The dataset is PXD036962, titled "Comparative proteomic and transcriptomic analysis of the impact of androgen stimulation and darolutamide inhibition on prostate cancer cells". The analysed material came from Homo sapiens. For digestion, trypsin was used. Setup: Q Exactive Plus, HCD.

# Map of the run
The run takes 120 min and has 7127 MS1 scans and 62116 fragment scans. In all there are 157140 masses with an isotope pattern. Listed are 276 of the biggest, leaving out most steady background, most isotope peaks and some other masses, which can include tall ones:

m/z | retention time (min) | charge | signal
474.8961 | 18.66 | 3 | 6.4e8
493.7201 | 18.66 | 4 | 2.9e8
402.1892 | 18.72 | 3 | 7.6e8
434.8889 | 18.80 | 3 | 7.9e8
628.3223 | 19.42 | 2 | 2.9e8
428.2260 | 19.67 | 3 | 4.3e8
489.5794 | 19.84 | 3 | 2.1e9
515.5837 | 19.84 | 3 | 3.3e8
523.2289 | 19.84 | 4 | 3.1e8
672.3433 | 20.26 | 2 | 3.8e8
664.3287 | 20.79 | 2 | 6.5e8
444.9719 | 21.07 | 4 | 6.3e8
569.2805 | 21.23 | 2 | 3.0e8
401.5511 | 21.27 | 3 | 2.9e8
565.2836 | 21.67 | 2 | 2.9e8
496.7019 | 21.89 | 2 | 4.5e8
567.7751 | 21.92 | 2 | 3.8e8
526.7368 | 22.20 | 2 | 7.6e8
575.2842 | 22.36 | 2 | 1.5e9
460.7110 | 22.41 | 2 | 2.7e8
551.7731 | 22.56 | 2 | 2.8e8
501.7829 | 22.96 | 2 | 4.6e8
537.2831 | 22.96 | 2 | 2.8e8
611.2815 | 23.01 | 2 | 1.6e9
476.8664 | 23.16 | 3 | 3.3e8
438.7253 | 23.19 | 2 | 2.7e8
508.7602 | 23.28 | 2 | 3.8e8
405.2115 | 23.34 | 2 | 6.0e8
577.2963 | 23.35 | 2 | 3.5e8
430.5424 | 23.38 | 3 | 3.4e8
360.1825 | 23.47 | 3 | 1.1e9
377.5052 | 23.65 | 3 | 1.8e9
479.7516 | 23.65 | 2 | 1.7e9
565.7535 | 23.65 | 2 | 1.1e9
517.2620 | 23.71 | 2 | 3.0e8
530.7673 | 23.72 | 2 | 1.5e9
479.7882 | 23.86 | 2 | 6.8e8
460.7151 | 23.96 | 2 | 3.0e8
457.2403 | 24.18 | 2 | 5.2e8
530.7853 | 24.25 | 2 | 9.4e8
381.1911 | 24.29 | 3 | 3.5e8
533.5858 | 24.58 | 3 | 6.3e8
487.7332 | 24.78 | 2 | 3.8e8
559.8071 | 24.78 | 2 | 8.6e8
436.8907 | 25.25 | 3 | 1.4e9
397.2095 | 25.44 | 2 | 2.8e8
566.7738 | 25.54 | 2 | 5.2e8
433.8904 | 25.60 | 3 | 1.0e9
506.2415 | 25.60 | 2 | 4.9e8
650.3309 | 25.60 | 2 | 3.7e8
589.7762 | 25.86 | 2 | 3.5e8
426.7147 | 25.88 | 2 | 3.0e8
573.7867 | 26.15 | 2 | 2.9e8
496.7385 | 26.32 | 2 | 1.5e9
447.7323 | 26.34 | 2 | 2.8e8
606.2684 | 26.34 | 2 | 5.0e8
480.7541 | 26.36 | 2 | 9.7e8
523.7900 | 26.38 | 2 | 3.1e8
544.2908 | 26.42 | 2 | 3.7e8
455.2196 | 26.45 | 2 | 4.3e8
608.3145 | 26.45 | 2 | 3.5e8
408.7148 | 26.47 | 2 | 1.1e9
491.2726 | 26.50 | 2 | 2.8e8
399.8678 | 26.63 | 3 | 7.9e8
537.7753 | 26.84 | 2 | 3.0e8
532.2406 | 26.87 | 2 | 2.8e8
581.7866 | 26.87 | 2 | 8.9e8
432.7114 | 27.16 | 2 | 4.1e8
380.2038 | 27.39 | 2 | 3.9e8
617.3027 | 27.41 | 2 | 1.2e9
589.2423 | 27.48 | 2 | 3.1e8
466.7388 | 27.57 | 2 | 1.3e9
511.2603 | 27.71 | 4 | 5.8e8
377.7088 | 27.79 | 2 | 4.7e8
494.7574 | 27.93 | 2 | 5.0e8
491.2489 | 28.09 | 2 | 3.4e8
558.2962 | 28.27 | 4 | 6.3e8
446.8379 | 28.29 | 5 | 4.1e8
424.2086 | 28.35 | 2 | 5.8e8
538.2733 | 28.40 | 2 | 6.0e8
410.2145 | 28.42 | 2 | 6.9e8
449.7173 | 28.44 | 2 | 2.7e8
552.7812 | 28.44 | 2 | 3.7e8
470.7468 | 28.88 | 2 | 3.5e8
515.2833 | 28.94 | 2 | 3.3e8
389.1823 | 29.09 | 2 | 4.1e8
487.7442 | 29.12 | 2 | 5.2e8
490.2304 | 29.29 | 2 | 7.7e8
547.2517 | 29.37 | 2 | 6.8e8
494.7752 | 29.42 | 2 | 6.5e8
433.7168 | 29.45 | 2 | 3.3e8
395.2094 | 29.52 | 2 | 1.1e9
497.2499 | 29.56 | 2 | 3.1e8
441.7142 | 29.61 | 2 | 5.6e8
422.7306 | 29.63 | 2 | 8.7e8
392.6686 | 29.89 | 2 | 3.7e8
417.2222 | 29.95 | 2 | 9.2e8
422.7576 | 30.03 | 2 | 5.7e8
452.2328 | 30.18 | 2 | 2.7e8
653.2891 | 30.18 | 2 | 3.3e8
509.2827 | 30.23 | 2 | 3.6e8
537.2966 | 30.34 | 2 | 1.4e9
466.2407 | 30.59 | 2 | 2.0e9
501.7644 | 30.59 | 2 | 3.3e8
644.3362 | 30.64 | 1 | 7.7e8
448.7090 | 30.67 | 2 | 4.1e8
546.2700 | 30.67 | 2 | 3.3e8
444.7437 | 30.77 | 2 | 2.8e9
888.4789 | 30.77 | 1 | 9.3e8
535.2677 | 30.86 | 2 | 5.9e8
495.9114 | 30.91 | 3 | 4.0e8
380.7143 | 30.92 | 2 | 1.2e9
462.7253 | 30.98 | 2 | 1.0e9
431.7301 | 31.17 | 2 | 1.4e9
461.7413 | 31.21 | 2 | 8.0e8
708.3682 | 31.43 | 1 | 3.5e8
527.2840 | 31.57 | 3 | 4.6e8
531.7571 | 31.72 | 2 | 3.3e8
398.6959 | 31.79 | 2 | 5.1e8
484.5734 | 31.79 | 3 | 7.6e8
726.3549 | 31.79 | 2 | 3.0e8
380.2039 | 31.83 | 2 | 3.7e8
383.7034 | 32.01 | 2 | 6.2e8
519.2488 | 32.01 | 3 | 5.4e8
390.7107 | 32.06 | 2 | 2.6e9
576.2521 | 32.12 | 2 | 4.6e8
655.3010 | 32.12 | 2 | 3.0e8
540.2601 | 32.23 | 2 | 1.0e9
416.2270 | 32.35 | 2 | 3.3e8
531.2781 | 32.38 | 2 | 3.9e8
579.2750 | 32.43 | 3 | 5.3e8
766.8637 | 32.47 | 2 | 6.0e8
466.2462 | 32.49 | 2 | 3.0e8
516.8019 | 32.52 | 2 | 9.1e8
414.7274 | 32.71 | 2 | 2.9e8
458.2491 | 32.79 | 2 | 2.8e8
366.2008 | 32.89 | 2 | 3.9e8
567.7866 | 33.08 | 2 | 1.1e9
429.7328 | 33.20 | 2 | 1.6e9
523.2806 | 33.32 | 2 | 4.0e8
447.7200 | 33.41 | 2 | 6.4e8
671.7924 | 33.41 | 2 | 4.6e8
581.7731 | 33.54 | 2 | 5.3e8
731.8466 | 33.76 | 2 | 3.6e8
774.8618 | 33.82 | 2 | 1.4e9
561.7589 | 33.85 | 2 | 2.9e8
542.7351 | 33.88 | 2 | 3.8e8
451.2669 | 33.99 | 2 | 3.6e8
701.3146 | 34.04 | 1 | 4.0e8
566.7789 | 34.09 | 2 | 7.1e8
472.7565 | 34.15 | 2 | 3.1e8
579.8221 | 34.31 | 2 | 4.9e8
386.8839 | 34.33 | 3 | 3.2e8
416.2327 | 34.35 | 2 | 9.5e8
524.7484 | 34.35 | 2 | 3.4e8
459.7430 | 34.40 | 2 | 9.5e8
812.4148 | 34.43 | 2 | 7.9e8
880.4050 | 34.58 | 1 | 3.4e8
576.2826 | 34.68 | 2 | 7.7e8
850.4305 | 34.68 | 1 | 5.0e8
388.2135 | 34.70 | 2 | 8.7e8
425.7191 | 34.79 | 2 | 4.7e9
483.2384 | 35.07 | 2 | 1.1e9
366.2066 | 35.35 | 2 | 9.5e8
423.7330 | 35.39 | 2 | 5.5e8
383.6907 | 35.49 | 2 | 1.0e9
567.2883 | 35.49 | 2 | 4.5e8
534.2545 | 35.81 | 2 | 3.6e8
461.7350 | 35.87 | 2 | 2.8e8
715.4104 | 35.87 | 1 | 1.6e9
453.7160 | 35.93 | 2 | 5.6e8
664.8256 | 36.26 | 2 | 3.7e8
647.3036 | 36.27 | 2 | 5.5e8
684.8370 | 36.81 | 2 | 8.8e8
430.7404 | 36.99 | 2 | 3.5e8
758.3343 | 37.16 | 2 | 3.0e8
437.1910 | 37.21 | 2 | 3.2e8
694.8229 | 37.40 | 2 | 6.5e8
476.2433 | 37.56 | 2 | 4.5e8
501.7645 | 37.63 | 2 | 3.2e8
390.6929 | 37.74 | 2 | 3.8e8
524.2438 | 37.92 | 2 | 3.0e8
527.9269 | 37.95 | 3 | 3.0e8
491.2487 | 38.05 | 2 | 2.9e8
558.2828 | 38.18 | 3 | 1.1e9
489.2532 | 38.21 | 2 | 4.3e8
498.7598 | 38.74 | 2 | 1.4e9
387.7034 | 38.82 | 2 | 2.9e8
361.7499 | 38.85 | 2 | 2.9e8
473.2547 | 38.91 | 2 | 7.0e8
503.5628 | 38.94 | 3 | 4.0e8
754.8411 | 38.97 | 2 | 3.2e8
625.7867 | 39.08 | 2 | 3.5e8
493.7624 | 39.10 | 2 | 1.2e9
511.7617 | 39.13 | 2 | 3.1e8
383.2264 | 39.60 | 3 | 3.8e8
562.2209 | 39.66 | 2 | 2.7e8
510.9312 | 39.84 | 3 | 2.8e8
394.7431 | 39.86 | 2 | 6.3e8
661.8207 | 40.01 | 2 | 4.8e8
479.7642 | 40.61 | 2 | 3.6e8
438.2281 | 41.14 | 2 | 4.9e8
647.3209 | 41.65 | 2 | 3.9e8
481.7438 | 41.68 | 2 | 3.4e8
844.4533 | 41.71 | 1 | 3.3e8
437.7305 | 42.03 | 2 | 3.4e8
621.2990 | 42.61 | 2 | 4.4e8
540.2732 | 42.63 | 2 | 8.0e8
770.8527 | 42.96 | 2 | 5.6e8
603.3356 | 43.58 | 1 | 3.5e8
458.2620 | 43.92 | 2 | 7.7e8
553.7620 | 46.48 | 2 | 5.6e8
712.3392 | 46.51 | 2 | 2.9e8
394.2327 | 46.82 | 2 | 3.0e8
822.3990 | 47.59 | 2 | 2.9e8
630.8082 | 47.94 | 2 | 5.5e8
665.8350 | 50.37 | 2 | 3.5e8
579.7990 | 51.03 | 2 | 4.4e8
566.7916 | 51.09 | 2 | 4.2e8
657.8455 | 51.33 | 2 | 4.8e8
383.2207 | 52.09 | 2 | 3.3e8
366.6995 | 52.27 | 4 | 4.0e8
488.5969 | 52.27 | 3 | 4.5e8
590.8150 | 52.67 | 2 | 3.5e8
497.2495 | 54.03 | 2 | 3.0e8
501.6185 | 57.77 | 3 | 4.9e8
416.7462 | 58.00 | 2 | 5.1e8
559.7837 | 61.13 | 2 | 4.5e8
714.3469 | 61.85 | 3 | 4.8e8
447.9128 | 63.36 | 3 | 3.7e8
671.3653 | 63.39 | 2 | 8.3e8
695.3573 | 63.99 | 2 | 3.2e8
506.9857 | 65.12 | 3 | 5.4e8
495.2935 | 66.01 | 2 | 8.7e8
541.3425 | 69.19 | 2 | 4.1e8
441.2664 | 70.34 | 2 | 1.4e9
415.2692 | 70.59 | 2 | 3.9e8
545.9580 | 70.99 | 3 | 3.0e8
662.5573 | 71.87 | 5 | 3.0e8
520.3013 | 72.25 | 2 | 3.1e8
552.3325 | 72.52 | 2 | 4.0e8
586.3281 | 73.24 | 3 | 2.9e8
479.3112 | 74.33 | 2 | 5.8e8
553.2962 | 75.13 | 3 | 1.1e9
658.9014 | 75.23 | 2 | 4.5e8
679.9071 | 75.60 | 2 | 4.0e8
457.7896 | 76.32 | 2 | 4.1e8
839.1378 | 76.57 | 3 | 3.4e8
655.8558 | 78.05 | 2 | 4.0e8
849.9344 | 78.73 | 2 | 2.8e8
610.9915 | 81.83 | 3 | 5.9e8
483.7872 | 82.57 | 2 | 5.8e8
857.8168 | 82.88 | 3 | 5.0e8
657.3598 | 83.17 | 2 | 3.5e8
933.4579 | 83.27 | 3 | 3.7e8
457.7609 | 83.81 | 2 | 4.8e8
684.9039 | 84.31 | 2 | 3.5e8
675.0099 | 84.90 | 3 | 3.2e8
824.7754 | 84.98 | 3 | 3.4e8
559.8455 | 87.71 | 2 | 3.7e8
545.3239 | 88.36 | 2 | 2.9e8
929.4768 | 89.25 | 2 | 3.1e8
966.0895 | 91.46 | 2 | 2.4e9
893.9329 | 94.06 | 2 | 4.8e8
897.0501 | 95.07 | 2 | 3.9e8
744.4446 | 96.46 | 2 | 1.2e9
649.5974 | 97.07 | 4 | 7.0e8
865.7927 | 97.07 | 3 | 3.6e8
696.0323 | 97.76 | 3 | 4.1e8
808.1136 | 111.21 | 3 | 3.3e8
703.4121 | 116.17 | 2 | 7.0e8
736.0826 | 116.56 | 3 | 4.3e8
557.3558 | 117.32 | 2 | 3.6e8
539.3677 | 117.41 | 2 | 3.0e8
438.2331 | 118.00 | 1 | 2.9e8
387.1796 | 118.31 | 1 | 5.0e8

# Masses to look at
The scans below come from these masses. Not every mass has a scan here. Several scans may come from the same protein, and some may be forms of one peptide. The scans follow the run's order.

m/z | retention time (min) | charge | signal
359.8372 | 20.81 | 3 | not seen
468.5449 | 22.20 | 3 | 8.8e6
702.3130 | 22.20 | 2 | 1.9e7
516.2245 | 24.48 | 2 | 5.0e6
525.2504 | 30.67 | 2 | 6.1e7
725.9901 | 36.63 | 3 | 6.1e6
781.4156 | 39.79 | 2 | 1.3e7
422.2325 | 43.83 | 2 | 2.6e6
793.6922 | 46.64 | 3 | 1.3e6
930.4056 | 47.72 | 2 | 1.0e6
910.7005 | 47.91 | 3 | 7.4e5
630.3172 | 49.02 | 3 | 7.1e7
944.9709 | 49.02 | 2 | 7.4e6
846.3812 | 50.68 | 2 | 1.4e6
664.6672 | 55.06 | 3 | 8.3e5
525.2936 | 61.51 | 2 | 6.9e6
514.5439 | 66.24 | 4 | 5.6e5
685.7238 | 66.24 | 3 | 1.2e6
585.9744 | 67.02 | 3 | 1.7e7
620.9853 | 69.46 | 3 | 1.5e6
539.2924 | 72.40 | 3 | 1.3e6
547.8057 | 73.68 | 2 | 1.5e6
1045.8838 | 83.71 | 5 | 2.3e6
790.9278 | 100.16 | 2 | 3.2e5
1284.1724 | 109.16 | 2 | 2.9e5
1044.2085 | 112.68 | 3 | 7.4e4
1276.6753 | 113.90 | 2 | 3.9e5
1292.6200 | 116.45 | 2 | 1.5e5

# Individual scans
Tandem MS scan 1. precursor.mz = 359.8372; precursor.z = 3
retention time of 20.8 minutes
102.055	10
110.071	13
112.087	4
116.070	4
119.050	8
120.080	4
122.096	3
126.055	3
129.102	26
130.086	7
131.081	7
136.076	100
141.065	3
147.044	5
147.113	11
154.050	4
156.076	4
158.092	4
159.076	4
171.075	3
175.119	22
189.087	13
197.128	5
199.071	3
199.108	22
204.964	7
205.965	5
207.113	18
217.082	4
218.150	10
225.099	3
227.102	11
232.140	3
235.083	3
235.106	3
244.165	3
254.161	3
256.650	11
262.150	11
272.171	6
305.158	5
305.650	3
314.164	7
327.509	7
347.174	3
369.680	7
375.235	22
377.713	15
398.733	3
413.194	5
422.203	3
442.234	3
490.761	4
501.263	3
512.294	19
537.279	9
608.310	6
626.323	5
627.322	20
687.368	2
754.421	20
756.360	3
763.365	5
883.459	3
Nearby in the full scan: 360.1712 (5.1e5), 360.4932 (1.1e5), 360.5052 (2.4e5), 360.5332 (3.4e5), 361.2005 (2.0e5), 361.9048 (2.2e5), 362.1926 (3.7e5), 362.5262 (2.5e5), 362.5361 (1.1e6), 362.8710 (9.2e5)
Suggested sequence: QQQLEEM[+15.9949]R [very weak]
Source protein: Afadin (AFDN, P55196), if the peptide is right
Fragment matches: 102.055 is imm. E, 112.087 is imm. R-NH3, 158.092 is y1-NH3, 175.119 is y1, 627.322 is b5, 756.360 is b6

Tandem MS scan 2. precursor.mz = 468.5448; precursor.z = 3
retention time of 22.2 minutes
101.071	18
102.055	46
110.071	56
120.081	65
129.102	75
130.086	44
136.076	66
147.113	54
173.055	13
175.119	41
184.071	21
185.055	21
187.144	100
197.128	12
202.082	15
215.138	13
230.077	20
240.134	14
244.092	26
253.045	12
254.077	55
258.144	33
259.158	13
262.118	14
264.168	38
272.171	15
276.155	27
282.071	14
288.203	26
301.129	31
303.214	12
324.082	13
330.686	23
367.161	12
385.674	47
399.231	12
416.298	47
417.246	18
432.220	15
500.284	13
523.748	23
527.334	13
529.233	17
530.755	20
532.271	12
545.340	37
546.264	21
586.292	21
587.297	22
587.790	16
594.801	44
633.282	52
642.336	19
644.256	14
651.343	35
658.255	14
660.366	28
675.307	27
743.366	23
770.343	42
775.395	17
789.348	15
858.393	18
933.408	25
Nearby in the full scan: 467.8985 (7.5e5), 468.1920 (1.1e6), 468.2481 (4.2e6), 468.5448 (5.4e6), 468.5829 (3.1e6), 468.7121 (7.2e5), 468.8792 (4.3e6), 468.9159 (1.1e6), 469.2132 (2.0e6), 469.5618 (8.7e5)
Suggested sequence: NDGALYHNNEEK [very strong]
Source protein: SPRY domain-containing protein 7 (SPRYD7, Q5W111)
Fragment matches: 102.055 is imm. E, 110.071 is imm. H, 129.102 is y1-H2O, 130.086 is y1-NH3, 136.076 is imm. Y, 147.113 is y1, 202.082 is a2, 230.077 is b2, 244.092 is internal-DGA, 258.144 is y2-H2O, 276.155 is y2, 385.674 is y6++, 523.748 is y8++, 633.282 is y5, 770.343 is y6, 933.408 is y7

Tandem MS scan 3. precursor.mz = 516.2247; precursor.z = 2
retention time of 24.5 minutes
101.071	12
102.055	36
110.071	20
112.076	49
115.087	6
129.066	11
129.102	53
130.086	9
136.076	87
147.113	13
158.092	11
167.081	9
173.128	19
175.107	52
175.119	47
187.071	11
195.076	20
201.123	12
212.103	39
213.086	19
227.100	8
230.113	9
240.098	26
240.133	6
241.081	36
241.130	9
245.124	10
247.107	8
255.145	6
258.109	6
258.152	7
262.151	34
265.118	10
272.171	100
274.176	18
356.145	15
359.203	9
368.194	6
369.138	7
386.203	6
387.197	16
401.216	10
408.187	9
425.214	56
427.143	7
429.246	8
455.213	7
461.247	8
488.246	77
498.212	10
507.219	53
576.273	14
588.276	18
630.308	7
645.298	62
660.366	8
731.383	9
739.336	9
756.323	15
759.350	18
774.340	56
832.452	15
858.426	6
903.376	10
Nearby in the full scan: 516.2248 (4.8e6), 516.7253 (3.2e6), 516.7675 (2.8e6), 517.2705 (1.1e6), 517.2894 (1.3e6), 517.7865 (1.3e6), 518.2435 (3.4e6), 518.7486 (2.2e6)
Suggested sequence: QEEGYYSR [very strong]
Source protein: Afadin (AFDN, P55196)
Fragment matches: 101.071 is a1, 102.055 is imm. E, 136.076 is imm. Y, 158.092 is y1-NH3, 175.119 is y1, 187.071 is internal-EG, 230.113 is a2, 240.098 is b2-H2O, 241.081 is b2-NH3, 245.124 is y2-NH3, 258.109 is b2, 262.151 is y2, 369.138 is b3-H2O, 408.187 is y3-NH3, 425.214 is y3, 427.143 is b4-NH3, 507.219 is precursor-H2O++, 588.276 is y4, 645.298 is y5, 756.323 is y6-H2O, 774.340 is y6, 903.376 is y7

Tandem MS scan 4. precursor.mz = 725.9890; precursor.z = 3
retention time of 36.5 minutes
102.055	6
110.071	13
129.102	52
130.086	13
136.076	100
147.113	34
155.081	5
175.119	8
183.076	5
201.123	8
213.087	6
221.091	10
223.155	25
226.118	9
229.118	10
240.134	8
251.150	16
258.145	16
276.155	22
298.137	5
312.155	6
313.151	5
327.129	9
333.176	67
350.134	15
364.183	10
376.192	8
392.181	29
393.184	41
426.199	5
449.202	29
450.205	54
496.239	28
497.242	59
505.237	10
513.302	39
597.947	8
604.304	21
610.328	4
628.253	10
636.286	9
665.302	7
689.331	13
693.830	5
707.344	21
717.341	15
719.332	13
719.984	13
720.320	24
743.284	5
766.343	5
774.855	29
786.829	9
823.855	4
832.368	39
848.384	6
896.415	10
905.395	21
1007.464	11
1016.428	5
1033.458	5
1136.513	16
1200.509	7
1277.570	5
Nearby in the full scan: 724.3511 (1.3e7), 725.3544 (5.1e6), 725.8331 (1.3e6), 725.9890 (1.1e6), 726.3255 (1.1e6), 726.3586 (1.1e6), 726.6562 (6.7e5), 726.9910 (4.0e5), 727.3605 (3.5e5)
Suggested sequence: [-17.0265]-QASDKDDRPFQGEDVENSR [very strong]
Source protein: Afadin (AFDN, P55196)
Fragment matches: 102.055 is imm. E, 155.081 is a2, 175.119 is y1, 183.076 is b2, 376.192 is y3, 505.237 is y4, 604.304 is y5, 628.253 is b6, 636.286 is b11++, 665.302 is y17+++, 717.341 is y12++, 719.332 is y6, 719.984 is precursor-H2O+++, 720.320 is precursor-H2O+++ 13C, 743.284 is b7, 766.343 is y13-NH3++, 774.855 is y13++, 786.829 is b14++, 823.855 is y14-NH3++, 832.368 is y14++, 896.415 is y15++, 905.395 is y8, 1016.428 is y9-NH3, 1033.458 is y9, 1277.570 is y11

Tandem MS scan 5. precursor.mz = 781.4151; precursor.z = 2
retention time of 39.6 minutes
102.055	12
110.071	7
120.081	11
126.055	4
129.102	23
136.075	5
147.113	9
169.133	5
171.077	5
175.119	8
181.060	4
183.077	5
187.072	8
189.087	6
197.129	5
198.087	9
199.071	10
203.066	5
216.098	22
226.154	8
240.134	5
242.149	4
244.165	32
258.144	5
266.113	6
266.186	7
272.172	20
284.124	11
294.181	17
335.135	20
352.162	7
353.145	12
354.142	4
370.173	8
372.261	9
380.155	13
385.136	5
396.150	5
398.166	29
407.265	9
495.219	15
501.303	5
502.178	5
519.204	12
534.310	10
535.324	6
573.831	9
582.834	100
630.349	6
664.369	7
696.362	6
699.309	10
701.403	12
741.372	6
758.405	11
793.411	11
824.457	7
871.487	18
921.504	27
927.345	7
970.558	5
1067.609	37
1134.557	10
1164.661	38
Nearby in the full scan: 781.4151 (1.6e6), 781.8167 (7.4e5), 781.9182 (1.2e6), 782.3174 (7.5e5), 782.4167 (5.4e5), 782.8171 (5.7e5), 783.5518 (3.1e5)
Suggested sequence: E[-18.0106]ATNPPVIQEEKPK [weak]; else EAT[-18.0106]NPPVIQEEKPK [weak]
Localization is not certain.
Source protein: Protein disulfide-isomerase A3 (PDIA3, P30101)
Fragment matches, assuming the first: 102.055 is imm. E, 129.102 is y1-H2O, 147.113 is y1, 169.133 is internal-PV-CO, 183.077 is b2, 197.129 is internal-PV, 198.087 is internal-TN-H2O, 216.098 is internal-TN, 226.154 is y2-H2O, 240.134 is internal-EK-H2O, 242.149 is internal-IQ, 244.165 is y2, 258.144 is internal-EK, 266.113 is b3-H2O, 284.124 is b3, 294.181 is internal-PPV, 370.173 is a4, 372.261 is y3, 380.155 is b4-H2O, 398.166 is b4, 407.265 is internal-PPVI, 495.219 is b5, 501.303 is y4, 534.310 is y9++, 535.324 is internal-PPVIQ, 573.831 is y10-H2O++, 582.834 is y10++, 630.349 is y5, 664.369 is internal-PPVIQE, 741.372 is y6-NH3, 758.405 is y6, 871.487 is y7, 970.558 is y8, 1067.609 is y9, 1164.661 is y10

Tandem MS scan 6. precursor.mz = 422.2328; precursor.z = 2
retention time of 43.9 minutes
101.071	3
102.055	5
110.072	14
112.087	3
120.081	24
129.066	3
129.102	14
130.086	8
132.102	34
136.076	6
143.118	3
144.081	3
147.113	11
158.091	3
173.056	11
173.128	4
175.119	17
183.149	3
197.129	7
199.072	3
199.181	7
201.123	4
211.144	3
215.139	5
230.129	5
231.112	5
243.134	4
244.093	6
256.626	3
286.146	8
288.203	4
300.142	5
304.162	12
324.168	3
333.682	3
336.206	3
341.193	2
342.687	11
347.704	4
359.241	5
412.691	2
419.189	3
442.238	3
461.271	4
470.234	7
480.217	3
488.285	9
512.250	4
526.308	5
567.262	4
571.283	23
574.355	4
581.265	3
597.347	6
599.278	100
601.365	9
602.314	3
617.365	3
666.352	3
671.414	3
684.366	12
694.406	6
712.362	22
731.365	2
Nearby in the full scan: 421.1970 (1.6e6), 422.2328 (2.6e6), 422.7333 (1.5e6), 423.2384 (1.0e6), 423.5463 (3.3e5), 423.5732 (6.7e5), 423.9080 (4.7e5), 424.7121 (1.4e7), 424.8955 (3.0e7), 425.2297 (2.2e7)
Suggested sequence: SPREEIL [strong]
Source protein: Dyslexia-associated protein KIAA0319-like protein (KIAA0319L, Q8IZA0)
Fragment matches: 102.055 is imm. E, 112.087 is imm. R-NH3, 132.102 is y1, 300.142 is b5++, 324.168 is b3-NH3, 341.193 is b3, 442.238 is a4, 470.234 is b4, 571.283 is a5, 581.265 is b5-H2O, 599.278 is b5, 684.366 is a6, 712.362 is b6

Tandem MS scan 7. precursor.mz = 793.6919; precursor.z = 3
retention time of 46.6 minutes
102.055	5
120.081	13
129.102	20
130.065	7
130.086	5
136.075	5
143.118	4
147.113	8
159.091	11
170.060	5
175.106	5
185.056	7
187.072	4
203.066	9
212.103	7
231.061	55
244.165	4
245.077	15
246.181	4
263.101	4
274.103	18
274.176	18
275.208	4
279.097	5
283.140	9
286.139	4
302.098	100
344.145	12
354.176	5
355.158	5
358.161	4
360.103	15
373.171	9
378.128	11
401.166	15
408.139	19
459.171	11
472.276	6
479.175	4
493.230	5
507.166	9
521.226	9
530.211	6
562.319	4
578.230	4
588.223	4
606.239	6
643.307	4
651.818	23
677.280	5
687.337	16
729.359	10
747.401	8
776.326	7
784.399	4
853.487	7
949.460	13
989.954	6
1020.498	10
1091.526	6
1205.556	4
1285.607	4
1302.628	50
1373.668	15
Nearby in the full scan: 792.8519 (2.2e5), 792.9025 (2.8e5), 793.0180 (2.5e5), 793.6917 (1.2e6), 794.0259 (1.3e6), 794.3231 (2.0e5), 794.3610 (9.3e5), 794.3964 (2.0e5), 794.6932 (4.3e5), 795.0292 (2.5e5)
Suggested sequence: DDAVFDDEVAPNAASDNASAEKK [very strong]
Source protein: Beta/gamma crystallin domain-containing protein 1 (CRYBG1, Q9Y4K1)
Fragment matches: 102.055 is imm. E, 120.081 is imm. F, 129.102 is y1-H2O, 130.086 is y1-NH3, 147.113 is y1, 187.072 is internal-DA, 203.066 is a2, 212.103 is internal-PN, 231.061 is b2, 245.077 is internal-DE, 263.101 is internal-FD, 274.103 is a3, 275.208 is y2, 283.140 is internal-APN, 286.139 is internal-DAV, 302.098 is b3, 344.145 is internal-DEV, 354.176 is internal-APNA, 360.103 is internal-DDE, 373.171 is a4, 378.128 is internal-FDD, 401.166 is b4, 459.171 is internal-DDEV, 562.319 is y5, 643.307 is y13-NH3++, 651.818 is y13++, 687.337 is y14++, 747.401 is y7, 949.460 is y9, 989.954 is y19++, 1020.498 is y10, 1091.526 is y11, 1285.607 is y13-NH3, 1302.628 is y13, 1373.668 is y14

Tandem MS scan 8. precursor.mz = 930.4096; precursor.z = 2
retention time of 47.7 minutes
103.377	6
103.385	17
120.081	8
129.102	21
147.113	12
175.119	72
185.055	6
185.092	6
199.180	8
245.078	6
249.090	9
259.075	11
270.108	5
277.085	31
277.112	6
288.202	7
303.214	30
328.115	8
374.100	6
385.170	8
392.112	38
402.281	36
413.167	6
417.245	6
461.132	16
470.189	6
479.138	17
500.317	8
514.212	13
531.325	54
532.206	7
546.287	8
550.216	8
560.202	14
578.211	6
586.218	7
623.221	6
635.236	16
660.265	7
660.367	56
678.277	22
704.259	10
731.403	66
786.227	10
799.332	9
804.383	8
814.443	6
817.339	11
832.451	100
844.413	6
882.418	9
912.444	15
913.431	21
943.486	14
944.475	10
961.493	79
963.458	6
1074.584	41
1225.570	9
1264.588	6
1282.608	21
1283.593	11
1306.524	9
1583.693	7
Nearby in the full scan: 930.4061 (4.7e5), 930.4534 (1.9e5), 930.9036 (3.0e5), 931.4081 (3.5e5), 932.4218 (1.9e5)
Suggested sequence: M[+15.9949]EDSVGC[+47.9847]LETAEEVKR [strong]
Source protein: Myosin-9 (MYH9, P35579)
Fragment matches: 175.119 is y1, 245.078 is internal-ED, 249.090 is a2, 259.075 is b2-H2O, 277.085 is b2, 303.214 is y2, 328.115 is b3-CH4SO, 374.100 is b3-H2O, 392.112 is b3, 402.281 is y3, 461.132 is b4-H2O, 514.212 is b5-CH4SO, 531.325 is y4, 550.216 is a5, 560.202 is b5-H2O, 578.211 is b5, 635.236 is b6, 660.367 is y5, 731.403 is y6, 786.227 is b7, 814.443 is y7-H2O, 832.451 is y7, 943.486 is y8-H2O, 944.475 is y8-NH3, 961.493 is y8, 1074.584 is y9, 1225.570 is y10, 1264.588 is y11-H2O

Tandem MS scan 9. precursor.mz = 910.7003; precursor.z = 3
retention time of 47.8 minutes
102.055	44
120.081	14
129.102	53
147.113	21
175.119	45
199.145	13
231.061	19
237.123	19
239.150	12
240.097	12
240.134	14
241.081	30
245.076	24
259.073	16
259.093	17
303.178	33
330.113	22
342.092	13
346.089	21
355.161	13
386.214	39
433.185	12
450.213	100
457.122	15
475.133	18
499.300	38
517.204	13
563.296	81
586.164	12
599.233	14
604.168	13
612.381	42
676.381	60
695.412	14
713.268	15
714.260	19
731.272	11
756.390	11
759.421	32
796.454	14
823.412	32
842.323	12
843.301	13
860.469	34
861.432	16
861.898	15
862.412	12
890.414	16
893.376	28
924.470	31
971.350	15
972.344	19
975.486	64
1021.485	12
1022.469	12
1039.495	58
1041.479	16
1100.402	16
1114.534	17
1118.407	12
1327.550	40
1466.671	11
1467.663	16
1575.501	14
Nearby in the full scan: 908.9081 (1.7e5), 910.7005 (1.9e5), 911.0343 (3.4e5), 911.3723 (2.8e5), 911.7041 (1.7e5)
Suggested sequence: QKDEDDEEEEDDDVDTM[+15.9949]LIM[+15.9949]QR [strong]
Source protein: Afadin (AFDN, P55196)
Fragment matches: 102.055 is imm. E, 120.081 is b2-H2O++, 175.119 is y1, 231.061 is internal-DD, 239.150 is b2-H2O, 240.134 is b2-NH3, 241.081 is internal-EE-H2O, 245.076 is internal-DE, 259.093 is internal-EE, 303.178 is y2, 346.089 is internal-DDD, 355.161 is b3-NH3, 386.214 is y3-CH4SO, 433.185 is y3-NH3, 450.213 is y3, 475.133 is internal-DEDD, 499.300 is y4-CH4SO, 563.296 is y4, 599.233 is b5-NH3, 612.381 is y5-CH4SO, 676.381 is y5, 713.268 is b6-H2O, 714.260 is b6-NH3, 731.272 is b6, 759.421 is y6-CH4SO, 823.412 is y6, 842.323 is b7-H2O, 843.301 is b7-NH3, 860.469 is y7-CH4SO, 924.470 is y7, 971.350 is b8-H2O, 972.344 is b8-NH3, 975.486 is y8-CH4SO, 1021.485 is y8-H2O, 1022.469 is y8-NH3, 1039.495 is y8, 1100.402 is b9-H2O, 1118.407 is b9, 1575.501 is b13-NH3

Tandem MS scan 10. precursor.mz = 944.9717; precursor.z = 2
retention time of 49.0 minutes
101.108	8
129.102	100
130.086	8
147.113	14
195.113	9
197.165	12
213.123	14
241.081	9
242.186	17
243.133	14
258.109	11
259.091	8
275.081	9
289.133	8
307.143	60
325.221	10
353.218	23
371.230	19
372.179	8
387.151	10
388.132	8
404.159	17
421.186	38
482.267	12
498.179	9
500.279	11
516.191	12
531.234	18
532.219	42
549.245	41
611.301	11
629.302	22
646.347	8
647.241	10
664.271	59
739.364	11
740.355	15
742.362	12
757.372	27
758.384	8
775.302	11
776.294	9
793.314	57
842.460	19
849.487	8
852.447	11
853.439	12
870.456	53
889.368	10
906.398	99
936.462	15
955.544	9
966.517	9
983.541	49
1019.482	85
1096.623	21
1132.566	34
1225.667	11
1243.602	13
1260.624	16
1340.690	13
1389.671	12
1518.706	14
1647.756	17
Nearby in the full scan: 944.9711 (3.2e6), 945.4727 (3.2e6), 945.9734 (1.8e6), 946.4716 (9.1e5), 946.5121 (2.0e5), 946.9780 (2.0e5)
Suggested sequence: KLEEEQIILEDQNC[+57.0215]K [very strong]
Source protein: Myosin-9 (MYH9, P35579)
Fragment matches: 101.108 is a1, 129.102 is y1-H2O, 130.086 is y1-NH3, 147.113 is y1, 241.081 is internal-EE-H2O, 242.186 is b2, 243.133 is internal-LE, 258.109 is internal-EQ, 259.091 is internal-EE, 275.081 is internal-NC[+57.0215], 289.133 is y2-H2O, 307.143 is y2, 353.218 is b3-H2O, 371.230 is b3, 372.179 is internal-LEE, 387.151 is internal-EEQ, 388.132 is internal-EEE, 404.159 is y3-NH3, 421.186 is y3, 516.191 is internal-EEEQ, 531.234 is y4-H2O, 532.219 is y4-NH3, 549.245 is y4, 611.301 is b5-H2O, 647.241 is y5-NH3, 664.271 is y5, 739.364 is b6-H2O, 757.372 is b6, 775.302 is y6-H2O, 776.294 is y6-NH3, 793.314 is y6, 842.460 is a7, 852.447 is b7-H2O, 870.456 is b7, 889.368 is y7-NH3, 906.398 is y7, 936.462 is precursor-NH3++, 955.544 is a8, 966.517 is b8-NH3, 983.541 is b8, 1019.482 is y8, 1096.623 is b9, 1132.566 is y9, 1225.667 is b10, 1243.602 is y10-NH3, 1260.624 is y10, 1340.690 is b11, 1389.671 is y11, 1518.706 is y12, 1647.756 is y13

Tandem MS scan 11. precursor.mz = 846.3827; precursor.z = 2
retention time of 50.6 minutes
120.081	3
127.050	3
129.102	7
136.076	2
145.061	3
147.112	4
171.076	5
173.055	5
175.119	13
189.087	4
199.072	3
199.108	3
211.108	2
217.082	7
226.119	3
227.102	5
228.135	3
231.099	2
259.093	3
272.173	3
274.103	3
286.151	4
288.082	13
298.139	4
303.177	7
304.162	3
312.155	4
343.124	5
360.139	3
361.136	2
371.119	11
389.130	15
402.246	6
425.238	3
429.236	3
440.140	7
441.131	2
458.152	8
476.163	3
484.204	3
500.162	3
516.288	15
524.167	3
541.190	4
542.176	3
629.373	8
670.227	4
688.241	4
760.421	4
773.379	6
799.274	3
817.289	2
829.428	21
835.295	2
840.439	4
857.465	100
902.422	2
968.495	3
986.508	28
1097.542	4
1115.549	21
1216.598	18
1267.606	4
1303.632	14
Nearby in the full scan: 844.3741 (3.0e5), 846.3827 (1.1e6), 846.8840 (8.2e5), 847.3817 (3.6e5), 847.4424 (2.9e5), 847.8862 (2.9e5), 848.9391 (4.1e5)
Suggested sequence: N[+0.9840]GDTSTEEPMLNVQR [very strong]
Source protein: Small ribosomal subunit protein mS34 (MRPS34, P82930)
Fragment matches: 145.061 is a2, 171.076 is internal-TS-H2O, 173.055 is b2, 175.119 is y1, 189.087 is internal-TS, 199.072 is internal-DT-H2O, 199.108 is internal-EP-CO, 217.082 is internal-DT, 227.102 is internal-EP, 228.135 is internal-LN, 231.099 is internal-TE, 259.093 is internal-EE, 274.103 is internal-GDT, 286.151 is y2-NH3, 288.082 is b3, 303.177 is y2, 360.139 is internal-TEE, 361.136 is a4, 371.119 is b4-H2O, 389.130 is b4, 402.246 is y3, 429.236 is y7++, 458.152 is b5-H2O, 476.163 is b5, 516.288 is y4, 629.373 is y5, 688.241 is b7-H2O, 817.289 is b8-H2O, 835.295 is b8, 840.439 is y7-NH3, 857.465 is y7, 968.495 is y8-H2O, 986.508 is y8, 1097.542 is y9-H2O, 1115.549 is y9, 1216.598 is y10, 1303.632 is y11

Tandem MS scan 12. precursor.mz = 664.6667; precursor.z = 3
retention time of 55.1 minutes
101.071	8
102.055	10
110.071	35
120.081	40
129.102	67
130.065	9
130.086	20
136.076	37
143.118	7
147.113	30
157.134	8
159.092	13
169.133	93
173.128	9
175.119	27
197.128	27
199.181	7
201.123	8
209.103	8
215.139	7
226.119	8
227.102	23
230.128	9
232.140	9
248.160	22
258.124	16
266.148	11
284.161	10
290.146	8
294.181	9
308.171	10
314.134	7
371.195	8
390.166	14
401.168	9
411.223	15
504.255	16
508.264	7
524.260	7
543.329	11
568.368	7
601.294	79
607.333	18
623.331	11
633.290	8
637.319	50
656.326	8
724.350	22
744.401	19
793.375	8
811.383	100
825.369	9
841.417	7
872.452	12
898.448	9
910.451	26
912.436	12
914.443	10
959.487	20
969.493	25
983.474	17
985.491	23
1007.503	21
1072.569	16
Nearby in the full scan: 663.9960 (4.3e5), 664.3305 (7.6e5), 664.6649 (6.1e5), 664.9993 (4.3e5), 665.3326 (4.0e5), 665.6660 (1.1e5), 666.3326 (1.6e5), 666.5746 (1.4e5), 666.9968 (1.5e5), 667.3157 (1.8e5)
Suggested sequence: LW[+15.9949]AHVYAGAPVSSPEYTK [moderate]
Source protein: Ubiquitin-conjugating enzyme E2 K (UBE2K, P61086), if the peptide is right
Fragment matches: 102.055 is imm. E, 110.071 is imm. H, 129.102 is y1-H2O, 130.086 is y1-NH3, 136.076 is imm. Y, 147.113 is y1, 159.092 is imm. W, 226.119 is internal-GAP, 248.160 is y2, 266.148 is internal-PVS-H2O, 284.161 is internal-PVS, 308.171 is internal-AHV, 314.134 is internal-SPE, 371.195 is internal-PVSS, 390.166 is internal-PEY, 401.168 is internal-SSPE, 411.223 is y3, 504.255 is y9++, 524.260 is b4, 623.331 is b5, 637.319 is y5, 724.350 is y6, 793.375 is y7-H2O, 811.383 is y7, 910.451 is y8, 914.443 is b8, 985.491 is b9, 1007.503 is y9

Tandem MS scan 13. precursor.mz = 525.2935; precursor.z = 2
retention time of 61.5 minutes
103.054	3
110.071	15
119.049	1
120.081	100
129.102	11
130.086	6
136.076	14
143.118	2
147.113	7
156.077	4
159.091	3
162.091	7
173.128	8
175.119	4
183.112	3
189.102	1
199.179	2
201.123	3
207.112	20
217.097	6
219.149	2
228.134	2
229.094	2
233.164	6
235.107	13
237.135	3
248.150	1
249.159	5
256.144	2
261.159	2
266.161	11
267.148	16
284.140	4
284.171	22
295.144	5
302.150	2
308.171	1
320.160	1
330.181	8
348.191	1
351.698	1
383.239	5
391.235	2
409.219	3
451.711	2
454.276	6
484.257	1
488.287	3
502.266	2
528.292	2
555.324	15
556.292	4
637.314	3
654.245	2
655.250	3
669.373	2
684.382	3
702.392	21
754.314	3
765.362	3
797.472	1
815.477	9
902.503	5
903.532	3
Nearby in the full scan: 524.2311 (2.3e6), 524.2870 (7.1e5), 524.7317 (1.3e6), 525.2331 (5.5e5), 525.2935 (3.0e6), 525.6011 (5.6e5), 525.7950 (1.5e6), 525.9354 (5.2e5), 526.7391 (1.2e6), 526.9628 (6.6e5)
Suggested sequence: FSLFTAVHK [very strong]
Source protein: GMP reductase 2 (GMPR2, Q9P2T1)
Fragment matches: 110.071 is imm. H, 120.081 is imm. F, 129.102 is y1-H2O, 130.086 is y1-NH3, 147.113 is y1, 173.128 is internal-SL-CO, 183.112 is internal-SL-H2O, 201.123 is internal-SL, 207.112 is a2, 217.097 is b2-H2O, 233.164 is internal-LF-CO, 235.107 is b2, 237.135 is internal-VH, 261.159 is internal-LF, 266.161 is y2-H2O, 267.148 is y2-NH3, 284.171 is y2, 302.150 is internal-FTA-H2O, 308.171 is internal-AVH, 320.160 is internal-FTA, 330.181 is b3-H2O, 348.191 is b3, 351.698 is y6++, 383.239 is y3, 409.219 is internal-TAVH, 454.276 is y4, 555.324 is y5, 684.382 is y6-H2O, 702.392 is y6, 797.472 is y7-H2O, 815.477 is y7, 902.503 is y8

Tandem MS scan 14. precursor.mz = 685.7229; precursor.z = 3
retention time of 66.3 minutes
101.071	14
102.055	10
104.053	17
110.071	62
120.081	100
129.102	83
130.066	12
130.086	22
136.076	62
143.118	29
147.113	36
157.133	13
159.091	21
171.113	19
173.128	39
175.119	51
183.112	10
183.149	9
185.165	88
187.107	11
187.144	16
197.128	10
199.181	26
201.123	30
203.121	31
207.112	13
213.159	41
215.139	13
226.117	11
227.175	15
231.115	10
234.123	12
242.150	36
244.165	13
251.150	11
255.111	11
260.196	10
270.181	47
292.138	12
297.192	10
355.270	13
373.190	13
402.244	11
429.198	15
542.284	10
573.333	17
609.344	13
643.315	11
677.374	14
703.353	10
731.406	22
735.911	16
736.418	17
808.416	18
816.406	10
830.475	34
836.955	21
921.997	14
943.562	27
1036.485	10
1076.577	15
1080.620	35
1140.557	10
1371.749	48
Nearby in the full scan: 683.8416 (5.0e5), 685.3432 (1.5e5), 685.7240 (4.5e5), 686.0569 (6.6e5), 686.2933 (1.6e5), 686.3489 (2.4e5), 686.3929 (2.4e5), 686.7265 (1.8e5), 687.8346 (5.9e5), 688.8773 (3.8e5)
Suggested sequence: VLGLAMVPGHHIVSIEVQR [very strong]
Source protein: N-alpha-acetyltransferase 38, NatC auxiliary subunit (NAA38, Q9BRA0)
Fragment matches: 101.071 is imm. Q, 102.055 is imm. E, 104.053 is imm. M, 110.071 is imm. H, 175.119 is y1, 185.165 is a2, 213.159 is b2, 242.150 is internal-GLA, 270.181 is b3, 292.138 is internal-PGH, 373.190 is internal-GLAM, 402.244 is y3, 429.198 is internal-PGHH, 542.284 is internal-PGHHI, 609.344 is y10++, 677.374 is y12-H2O++, 731.406 is y6, 735.911 is y13++, 736.418 is y13++ 13C, 830.475 is y7, 836.955 is y15++, 921.997 is y17++, 943.562 is y8, 1080.620 is y9, 1371.749 is y12

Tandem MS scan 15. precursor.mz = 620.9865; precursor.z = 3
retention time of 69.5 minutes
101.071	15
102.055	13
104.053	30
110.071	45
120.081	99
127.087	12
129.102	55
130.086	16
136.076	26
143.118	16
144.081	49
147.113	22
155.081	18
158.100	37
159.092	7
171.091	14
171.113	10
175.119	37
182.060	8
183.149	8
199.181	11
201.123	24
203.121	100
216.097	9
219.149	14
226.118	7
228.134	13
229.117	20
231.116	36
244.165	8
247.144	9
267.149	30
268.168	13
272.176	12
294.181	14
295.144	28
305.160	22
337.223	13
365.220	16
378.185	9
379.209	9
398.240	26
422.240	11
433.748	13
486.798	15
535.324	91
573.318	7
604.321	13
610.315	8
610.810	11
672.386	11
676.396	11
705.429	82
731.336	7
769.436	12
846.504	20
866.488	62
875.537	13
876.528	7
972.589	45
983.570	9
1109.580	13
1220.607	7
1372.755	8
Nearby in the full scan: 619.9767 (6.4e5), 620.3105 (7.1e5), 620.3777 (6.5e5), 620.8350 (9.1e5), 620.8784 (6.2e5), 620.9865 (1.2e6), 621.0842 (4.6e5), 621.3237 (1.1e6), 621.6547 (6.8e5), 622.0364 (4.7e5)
Suggested sequence: MVFFVQNEPPHQIFK [very strong]
Source protein: Dyslexia-associated protein KIAA0319-like protein (KIAA0319L, Q8IZA0)
Fragment matches: 101.071 is imm. Q, 102.055 is imm. E, 104.053 is imm. M, 110.071 is imm. H, 120.081 is imm. F, 129.102 is y1-H2O, 130.086 is y1-NH3, 147.113 is y1, 203.121 is a2, 219.149 is internal-VF-CO, 228.134 is internal-VQ, 231.116 is b2, 247.144 is internal-VF, 267.149 is internal-FF-CO, 268.168 is y4++, 294.181 is y2, 295.144 is internal-FF, 378.185 is b3, 379.209 is internal-HQI, 433.748 is y7++, 535.324 is y4, 573.318 is internal-PPHQI, 610.315 is y10-H2O++, 610.810 is y10-NH3++, 672.386 is y5, 769.436 is y6, 866.488 is y7, 1109.580 is y9, 1220.607 is y10-NH3

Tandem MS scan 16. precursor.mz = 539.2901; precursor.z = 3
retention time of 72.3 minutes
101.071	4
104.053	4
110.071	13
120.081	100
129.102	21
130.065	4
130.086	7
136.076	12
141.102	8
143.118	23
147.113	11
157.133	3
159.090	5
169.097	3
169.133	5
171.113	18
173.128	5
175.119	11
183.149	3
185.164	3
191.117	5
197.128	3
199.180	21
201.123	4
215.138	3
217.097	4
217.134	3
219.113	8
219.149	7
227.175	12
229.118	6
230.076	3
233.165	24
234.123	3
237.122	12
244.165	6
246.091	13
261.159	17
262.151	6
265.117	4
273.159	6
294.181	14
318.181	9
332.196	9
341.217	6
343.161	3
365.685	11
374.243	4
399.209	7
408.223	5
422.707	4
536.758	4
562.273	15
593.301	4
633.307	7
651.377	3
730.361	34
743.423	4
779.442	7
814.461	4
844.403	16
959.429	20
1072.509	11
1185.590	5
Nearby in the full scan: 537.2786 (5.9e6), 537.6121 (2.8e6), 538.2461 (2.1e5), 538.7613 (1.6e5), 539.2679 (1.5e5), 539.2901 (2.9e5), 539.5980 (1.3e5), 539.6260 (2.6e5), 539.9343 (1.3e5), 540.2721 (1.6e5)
Suggested sequence: VAFLLLDNPAYHSR [very strong]
Source protein: Intraflagellar transport protein 70B (IFT70B, Q8N4P2) (or a close relative)
Fragment matches: 110.071 is imm. H, 120.081 is imm. F, 136.076 is imm. Y, 141.102 is internal-PA-CO, 143.118 is a2, 169.097 is internal-PA, 171.113 is b2, 175.119 is y1, 191.117 is internal-AF-CO, 199.180 is internal-LL-CO, 201.123 is internal-LD-CO, 219.113 is internal-AF, 227.175 is internal-LL, 229.118 is internal-LD, 230.076 is internal-DN, 233.165 is internal-FL-CO, 261.159 is internal-FL, 262.151 is y2, 318.181 is b3, 332.196 is internal-AFL, 343.161 is internal-LDN, 365.685 is y6++, 374.243 is internal-FLL, 399.209 is y3, 422.707 is y7++, 536.758 is y9++, 562.273 is y4, 593.301 is y10++, 633.307 is y5, 730.361 is y6, 844.403 is y7, 959.429 is y8, 1072.509 is y9, 1185.590 is y10

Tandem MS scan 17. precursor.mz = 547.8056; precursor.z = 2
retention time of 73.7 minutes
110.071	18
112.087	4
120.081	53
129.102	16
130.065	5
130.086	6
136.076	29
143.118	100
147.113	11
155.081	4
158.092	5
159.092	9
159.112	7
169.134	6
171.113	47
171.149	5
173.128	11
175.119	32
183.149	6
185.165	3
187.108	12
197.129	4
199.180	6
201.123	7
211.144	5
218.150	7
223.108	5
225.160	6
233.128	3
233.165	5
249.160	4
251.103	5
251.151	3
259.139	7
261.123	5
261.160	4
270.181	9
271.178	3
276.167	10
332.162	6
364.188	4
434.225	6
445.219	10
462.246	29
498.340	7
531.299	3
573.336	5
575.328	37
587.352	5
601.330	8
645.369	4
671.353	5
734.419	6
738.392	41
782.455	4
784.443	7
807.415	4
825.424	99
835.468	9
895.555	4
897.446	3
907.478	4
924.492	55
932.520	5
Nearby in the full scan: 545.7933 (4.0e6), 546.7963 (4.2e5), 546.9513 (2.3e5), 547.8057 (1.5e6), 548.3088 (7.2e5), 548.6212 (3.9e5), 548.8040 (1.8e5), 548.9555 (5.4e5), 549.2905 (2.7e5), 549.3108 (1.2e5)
Suggested sequence: GIVSYLWTR [very strong]
Source protein: Dyslexia-associated protein KIAA0319-like protein (KIAA0319L, Q8IZA0)
Fragment matches: 112.087 is imm. R-NH3, 136.076 is imm. Y, 143.118 is a2, 158.092 is y1-NH3, 159.092 is imm. W, 159.112 is internal-VS-CO, 171.113 is b2, 175.119 is y1, 187.108 is internal-VS, 223.108 is internal-SY-CO, 251.103 is internal-SY, 259.139 is y2-NH3, 270.181 is b3, 276.167 is y2, 364.188 is internal-SYL, 445.219 is y3-NH3, 462.246 is y3, 575.328 is y4, 738.392 is y5, 807.415 is y6-H2O, 825.424 is y6, 924.492 is y7

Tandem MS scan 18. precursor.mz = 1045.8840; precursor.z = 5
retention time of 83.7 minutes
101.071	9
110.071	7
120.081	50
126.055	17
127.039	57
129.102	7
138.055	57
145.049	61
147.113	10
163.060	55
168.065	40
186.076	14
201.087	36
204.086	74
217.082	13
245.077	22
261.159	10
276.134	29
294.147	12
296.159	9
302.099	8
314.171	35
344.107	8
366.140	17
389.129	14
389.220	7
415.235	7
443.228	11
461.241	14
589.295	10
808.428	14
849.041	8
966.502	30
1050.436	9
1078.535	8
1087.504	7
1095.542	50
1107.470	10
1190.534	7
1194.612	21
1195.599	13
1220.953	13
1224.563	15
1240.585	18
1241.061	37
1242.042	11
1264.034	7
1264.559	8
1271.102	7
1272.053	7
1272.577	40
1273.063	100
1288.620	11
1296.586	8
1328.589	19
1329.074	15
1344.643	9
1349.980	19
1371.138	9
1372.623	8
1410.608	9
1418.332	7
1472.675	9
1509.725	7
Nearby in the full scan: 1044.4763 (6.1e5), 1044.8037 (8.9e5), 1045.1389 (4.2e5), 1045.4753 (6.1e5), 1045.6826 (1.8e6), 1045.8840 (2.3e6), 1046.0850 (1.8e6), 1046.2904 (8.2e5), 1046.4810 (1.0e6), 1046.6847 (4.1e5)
Suggested sequence: unknown

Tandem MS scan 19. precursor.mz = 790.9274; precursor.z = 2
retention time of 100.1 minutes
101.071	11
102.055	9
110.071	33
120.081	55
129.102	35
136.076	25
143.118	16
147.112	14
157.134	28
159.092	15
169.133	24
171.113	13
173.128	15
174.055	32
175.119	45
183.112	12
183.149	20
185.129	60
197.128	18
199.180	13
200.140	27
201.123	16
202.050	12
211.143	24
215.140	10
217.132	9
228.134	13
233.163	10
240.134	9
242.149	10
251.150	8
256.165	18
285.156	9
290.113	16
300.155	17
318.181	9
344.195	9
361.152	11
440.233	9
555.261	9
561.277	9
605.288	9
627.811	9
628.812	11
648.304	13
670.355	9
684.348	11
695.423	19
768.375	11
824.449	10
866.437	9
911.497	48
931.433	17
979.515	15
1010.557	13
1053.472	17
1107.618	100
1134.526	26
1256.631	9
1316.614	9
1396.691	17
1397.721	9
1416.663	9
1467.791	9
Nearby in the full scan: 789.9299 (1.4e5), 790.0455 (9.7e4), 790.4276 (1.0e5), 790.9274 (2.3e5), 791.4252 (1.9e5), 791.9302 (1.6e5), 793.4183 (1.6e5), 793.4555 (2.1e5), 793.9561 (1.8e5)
Suggested sequence: IAAW[+31.9898]PVSEFFLIR [strong]
Source protein: Dolichyldiphosphatase 1 (DOLPP1, Q86YN1)
Fragment matches: 102.055 is imm. E, 120.081 is imm. F, 157.134 is a2, 159.092 is imm. W, 175.119 is y1, 185.129 is b2, 256.165 is b3, 361.152 is internal-AAW[+31.9898], 670.355 is b6, 695.423 is y5, 911.497 is y7, 1010.557 is y8, 1107.618 is y9

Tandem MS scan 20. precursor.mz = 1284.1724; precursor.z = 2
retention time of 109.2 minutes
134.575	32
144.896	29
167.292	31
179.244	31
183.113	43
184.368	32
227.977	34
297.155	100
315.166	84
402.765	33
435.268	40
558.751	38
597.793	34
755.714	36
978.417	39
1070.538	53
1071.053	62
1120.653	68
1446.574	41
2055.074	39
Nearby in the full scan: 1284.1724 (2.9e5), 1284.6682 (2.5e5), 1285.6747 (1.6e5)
Suggested sequence: VTNIPQGM[+15.9949]VTDQFGMIGLLTFIR [weak]
Source protein: CCR4-NOT transcription complex subunit 2 (CNOT2, Q9NZN8), if the peptide is right
Fragment matches: 183.113 is b2-H2O, 297.155 is b3-H2O, 315.166 is b3, 435.268 is y3, 1070.538 is y19++, 1120.653 is y10

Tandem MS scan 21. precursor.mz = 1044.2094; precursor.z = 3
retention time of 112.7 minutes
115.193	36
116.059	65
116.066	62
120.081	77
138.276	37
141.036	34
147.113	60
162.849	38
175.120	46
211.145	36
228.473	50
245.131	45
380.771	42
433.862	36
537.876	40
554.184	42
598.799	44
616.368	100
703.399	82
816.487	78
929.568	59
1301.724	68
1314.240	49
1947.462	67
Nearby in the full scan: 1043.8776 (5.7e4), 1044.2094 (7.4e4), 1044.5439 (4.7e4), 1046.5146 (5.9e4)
Suggested sequence: FPQHTIMAGNVVTGEM[+15.9949]VEELILSGADIIK isolated at M+2 [moderate]; else FPQHTIM[+15.9949]AGNVVTGEMVEELILSGADIIK isolated at M+2 [very weak]
Localization is not certain.
Source protein: GMP reductase 2 (GMPR2, Q9P2T1)
Fragment matches, assuming the first: 120.081 is imm. F, 147.113 is y1, 245.131 is b2, 598.799 is b11++, 616.368 is y6, 703.399 is y7, 816.487 is y8, 929.568 is y9

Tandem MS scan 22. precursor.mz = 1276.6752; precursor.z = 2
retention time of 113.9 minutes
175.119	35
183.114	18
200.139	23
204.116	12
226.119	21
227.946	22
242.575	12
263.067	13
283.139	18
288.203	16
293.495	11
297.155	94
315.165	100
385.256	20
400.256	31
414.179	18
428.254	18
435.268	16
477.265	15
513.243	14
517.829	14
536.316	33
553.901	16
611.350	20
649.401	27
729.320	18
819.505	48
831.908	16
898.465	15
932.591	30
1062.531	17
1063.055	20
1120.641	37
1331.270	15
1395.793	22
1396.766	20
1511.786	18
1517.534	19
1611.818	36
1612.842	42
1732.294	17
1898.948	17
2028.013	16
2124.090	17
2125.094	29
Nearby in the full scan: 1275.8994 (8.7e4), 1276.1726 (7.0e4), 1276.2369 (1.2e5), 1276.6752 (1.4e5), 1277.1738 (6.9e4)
Suggested sequence: VTNIPQGMVTDQ[+0.9840]FGMIGLLTFIR [strong]
Source protein: CCR4-NOT transcription complex subunit 2 (CNOT2, Q9NZN8)
Fragment matches: 175.119 is y1, 183.114 is b2-H2O, 226.119 is internal-PQ, 283.139 is internal-PQG, 288.203 is y2, 297.155 is b3-H2O, 315.165 is b3, 400.256 is a4, 414.179 is internal-PQGM, 428.254 is b4, 435.268 is y3, 536.316 is y4, 649.401 is y5, 819.505 is y7, 932.591 is y8, 1063.055 is y19++, 1120.641 is y10, 1396.766 is y12, 1511.786 is y13, 1612.842 is y14, 2028.013 is y18, 2125.094 is y19

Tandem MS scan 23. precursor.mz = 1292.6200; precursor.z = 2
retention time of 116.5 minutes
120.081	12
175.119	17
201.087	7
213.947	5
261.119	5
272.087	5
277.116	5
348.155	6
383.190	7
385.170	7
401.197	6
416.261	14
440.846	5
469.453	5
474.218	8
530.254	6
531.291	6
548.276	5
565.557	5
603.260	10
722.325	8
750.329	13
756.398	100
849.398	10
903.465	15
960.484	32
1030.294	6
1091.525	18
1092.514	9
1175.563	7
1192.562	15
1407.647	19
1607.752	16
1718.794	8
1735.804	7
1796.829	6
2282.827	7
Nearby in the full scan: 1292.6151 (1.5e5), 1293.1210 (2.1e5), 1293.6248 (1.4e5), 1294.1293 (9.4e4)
Suggested sequence: N[+0.9840]SSLAEFVQSLSQTMGFPQDQIR [very strong]
Source protein: Ubiquitin carboxyl-terminal hydrolase 7 (USP7, Q93009)
Fragment matches: 120.081 is imm. F, 175.119 is y1, 201.087 is internal-AE, 272.087 is b3-H2O, 277.116 is internal-EF, 348.155 is internal-AEF, 385.170 is b4-H2O, 416.261 is y3, 474.218 is b5, 531.291 is y4, 603.260 is b6, 750.329 is b7, 756.398 is y6, 849.398 is b8, 903.465 is y7, 960.484 is y8, 1091.525 is y9, 1192.562 is y10, 1407.647 is y12, 1718.794 is y15-NH3

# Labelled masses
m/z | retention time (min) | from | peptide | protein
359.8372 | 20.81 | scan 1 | QQQLEEM[+15.9949]R (only a guess) | AFDN, if the peptide is right
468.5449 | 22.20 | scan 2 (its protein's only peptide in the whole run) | NDGALYHNNEEK | SPRYD7 (rests on one peptide)
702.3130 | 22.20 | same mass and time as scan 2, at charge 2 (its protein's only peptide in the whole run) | NDGALYHNNEEK | SPRYD7 (rests on one peptide)
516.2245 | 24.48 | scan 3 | QEEGYYSR | AFDN
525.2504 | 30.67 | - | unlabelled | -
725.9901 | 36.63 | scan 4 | [-17.0265]-QASDKDDRPFQGEDVENSR | AFDN
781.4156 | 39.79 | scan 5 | E[-18.0106]ATNPPVIQEEKPK (site uncertain) | PDIA3
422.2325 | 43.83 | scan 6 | SPREEIL | KIAA0319L
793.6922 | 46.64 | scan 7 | DDAVFDDEVAPNAASDNASAEKK | CRYBG1
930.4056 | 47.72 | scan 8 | M[+15.9949]EDSVGC[+47.9847]LETAEEVKR | MYH9
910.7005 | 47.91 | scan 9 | QKDEDDEEEEDDDVDTM[+15.9949]LIM[+15.9949]QR | AFDN
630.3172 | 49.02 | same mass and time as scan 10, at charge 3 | KLEEEQIILEDQNC[+57.0215]K | MYH9
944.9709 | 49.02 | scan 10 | KLEEEQIILEDQNC[+57.0215]K | MYH9
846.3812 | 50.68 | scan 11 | N[+0.9840]GDTSTEEPMLNVQR | MRPS34
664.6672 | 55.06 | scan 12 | LW[+15.9949]AHVYAGAPVSSPEYTK (uncertain) | UBE2K, if the peptide is right
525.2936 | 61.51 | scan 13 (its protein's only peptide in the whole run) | FSLFTAVHK | GMPR2 (rests on one peptide)
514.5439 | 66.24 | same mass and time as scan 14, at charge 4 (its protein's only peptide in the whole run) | VLGLAMVPGHHIVSIEVQR | NAA38 (rests on one peptide)
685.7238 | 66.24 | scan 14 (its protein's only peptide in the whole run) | VLGLAMVPGHHIVSIEVQR | NAA38 (rests on one peptide)
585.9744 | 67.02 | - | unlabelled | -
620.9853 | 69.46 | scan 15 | MVFFVQNEPPHQIFK | KIAA0319L
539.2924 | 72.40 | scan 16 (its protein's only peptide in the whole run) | VAFLLLDNPAYHSR | IFT70B (or a close relative) (rests on one peptide)
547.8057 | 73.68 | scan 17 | GIVSYLWTR | KIAA0319L
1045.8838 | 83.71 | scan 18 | unlabelled | -
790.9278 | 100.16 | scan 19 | IAAW[+31.9898]PVSEFFLIR | DOLPP1
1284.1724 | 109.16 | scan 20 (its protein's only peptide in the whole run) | VTNIPQGM[+15.9949]VTDQFGMIGLLTFIR (uncertain) | CNOT2, if the peptide is right (rests on one peptide)
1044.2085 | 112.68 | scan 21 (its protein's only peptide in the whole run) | FPQHTIMAGNVVTGEM[+15.9949]VEELILSGADIIK isolated at M+2 (site uncertain) | GMPR2 (rests on one peptide)
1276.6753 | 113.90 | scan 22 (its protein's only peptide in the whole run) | VTNIPQGMVTDQ[+0.9840]FGMIGLLTFIR | CNOT2 (rests on one peptide)
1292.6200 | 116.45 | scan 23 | N[+0.9840]SSLAEFVQSLSQTMGFPQDQIR | USP7

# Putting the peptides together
- Scans 3, 4 and 9: 3 peptides of Afadin (AFDN, P55196). These scans cover residues 179-197, 1575-1596 and 1652-1659 of its 1824 residues. Scan 1 may belong here too.
- Scans 6, 15 and 17: 3 peptides of Dyslexia-associated protein KIAA0319-like protein (KIAA0319L, Q8IZA0). These scans cover residues 722-730, 841-855 and 1043-1049 of its 1049 residues.
- Scans 8 and 10: 2 peptides of Myosin-9 (MYH9, P35579). These scans cover residues 975-989 and 1373-1388 of its 1960 residues.
- Scans 13 and 21: 2 peptides of GMP reductase 2 (GMPR2, Q9P2T1). These scans cover residues 70-78 and 149-177 of its 348 residues.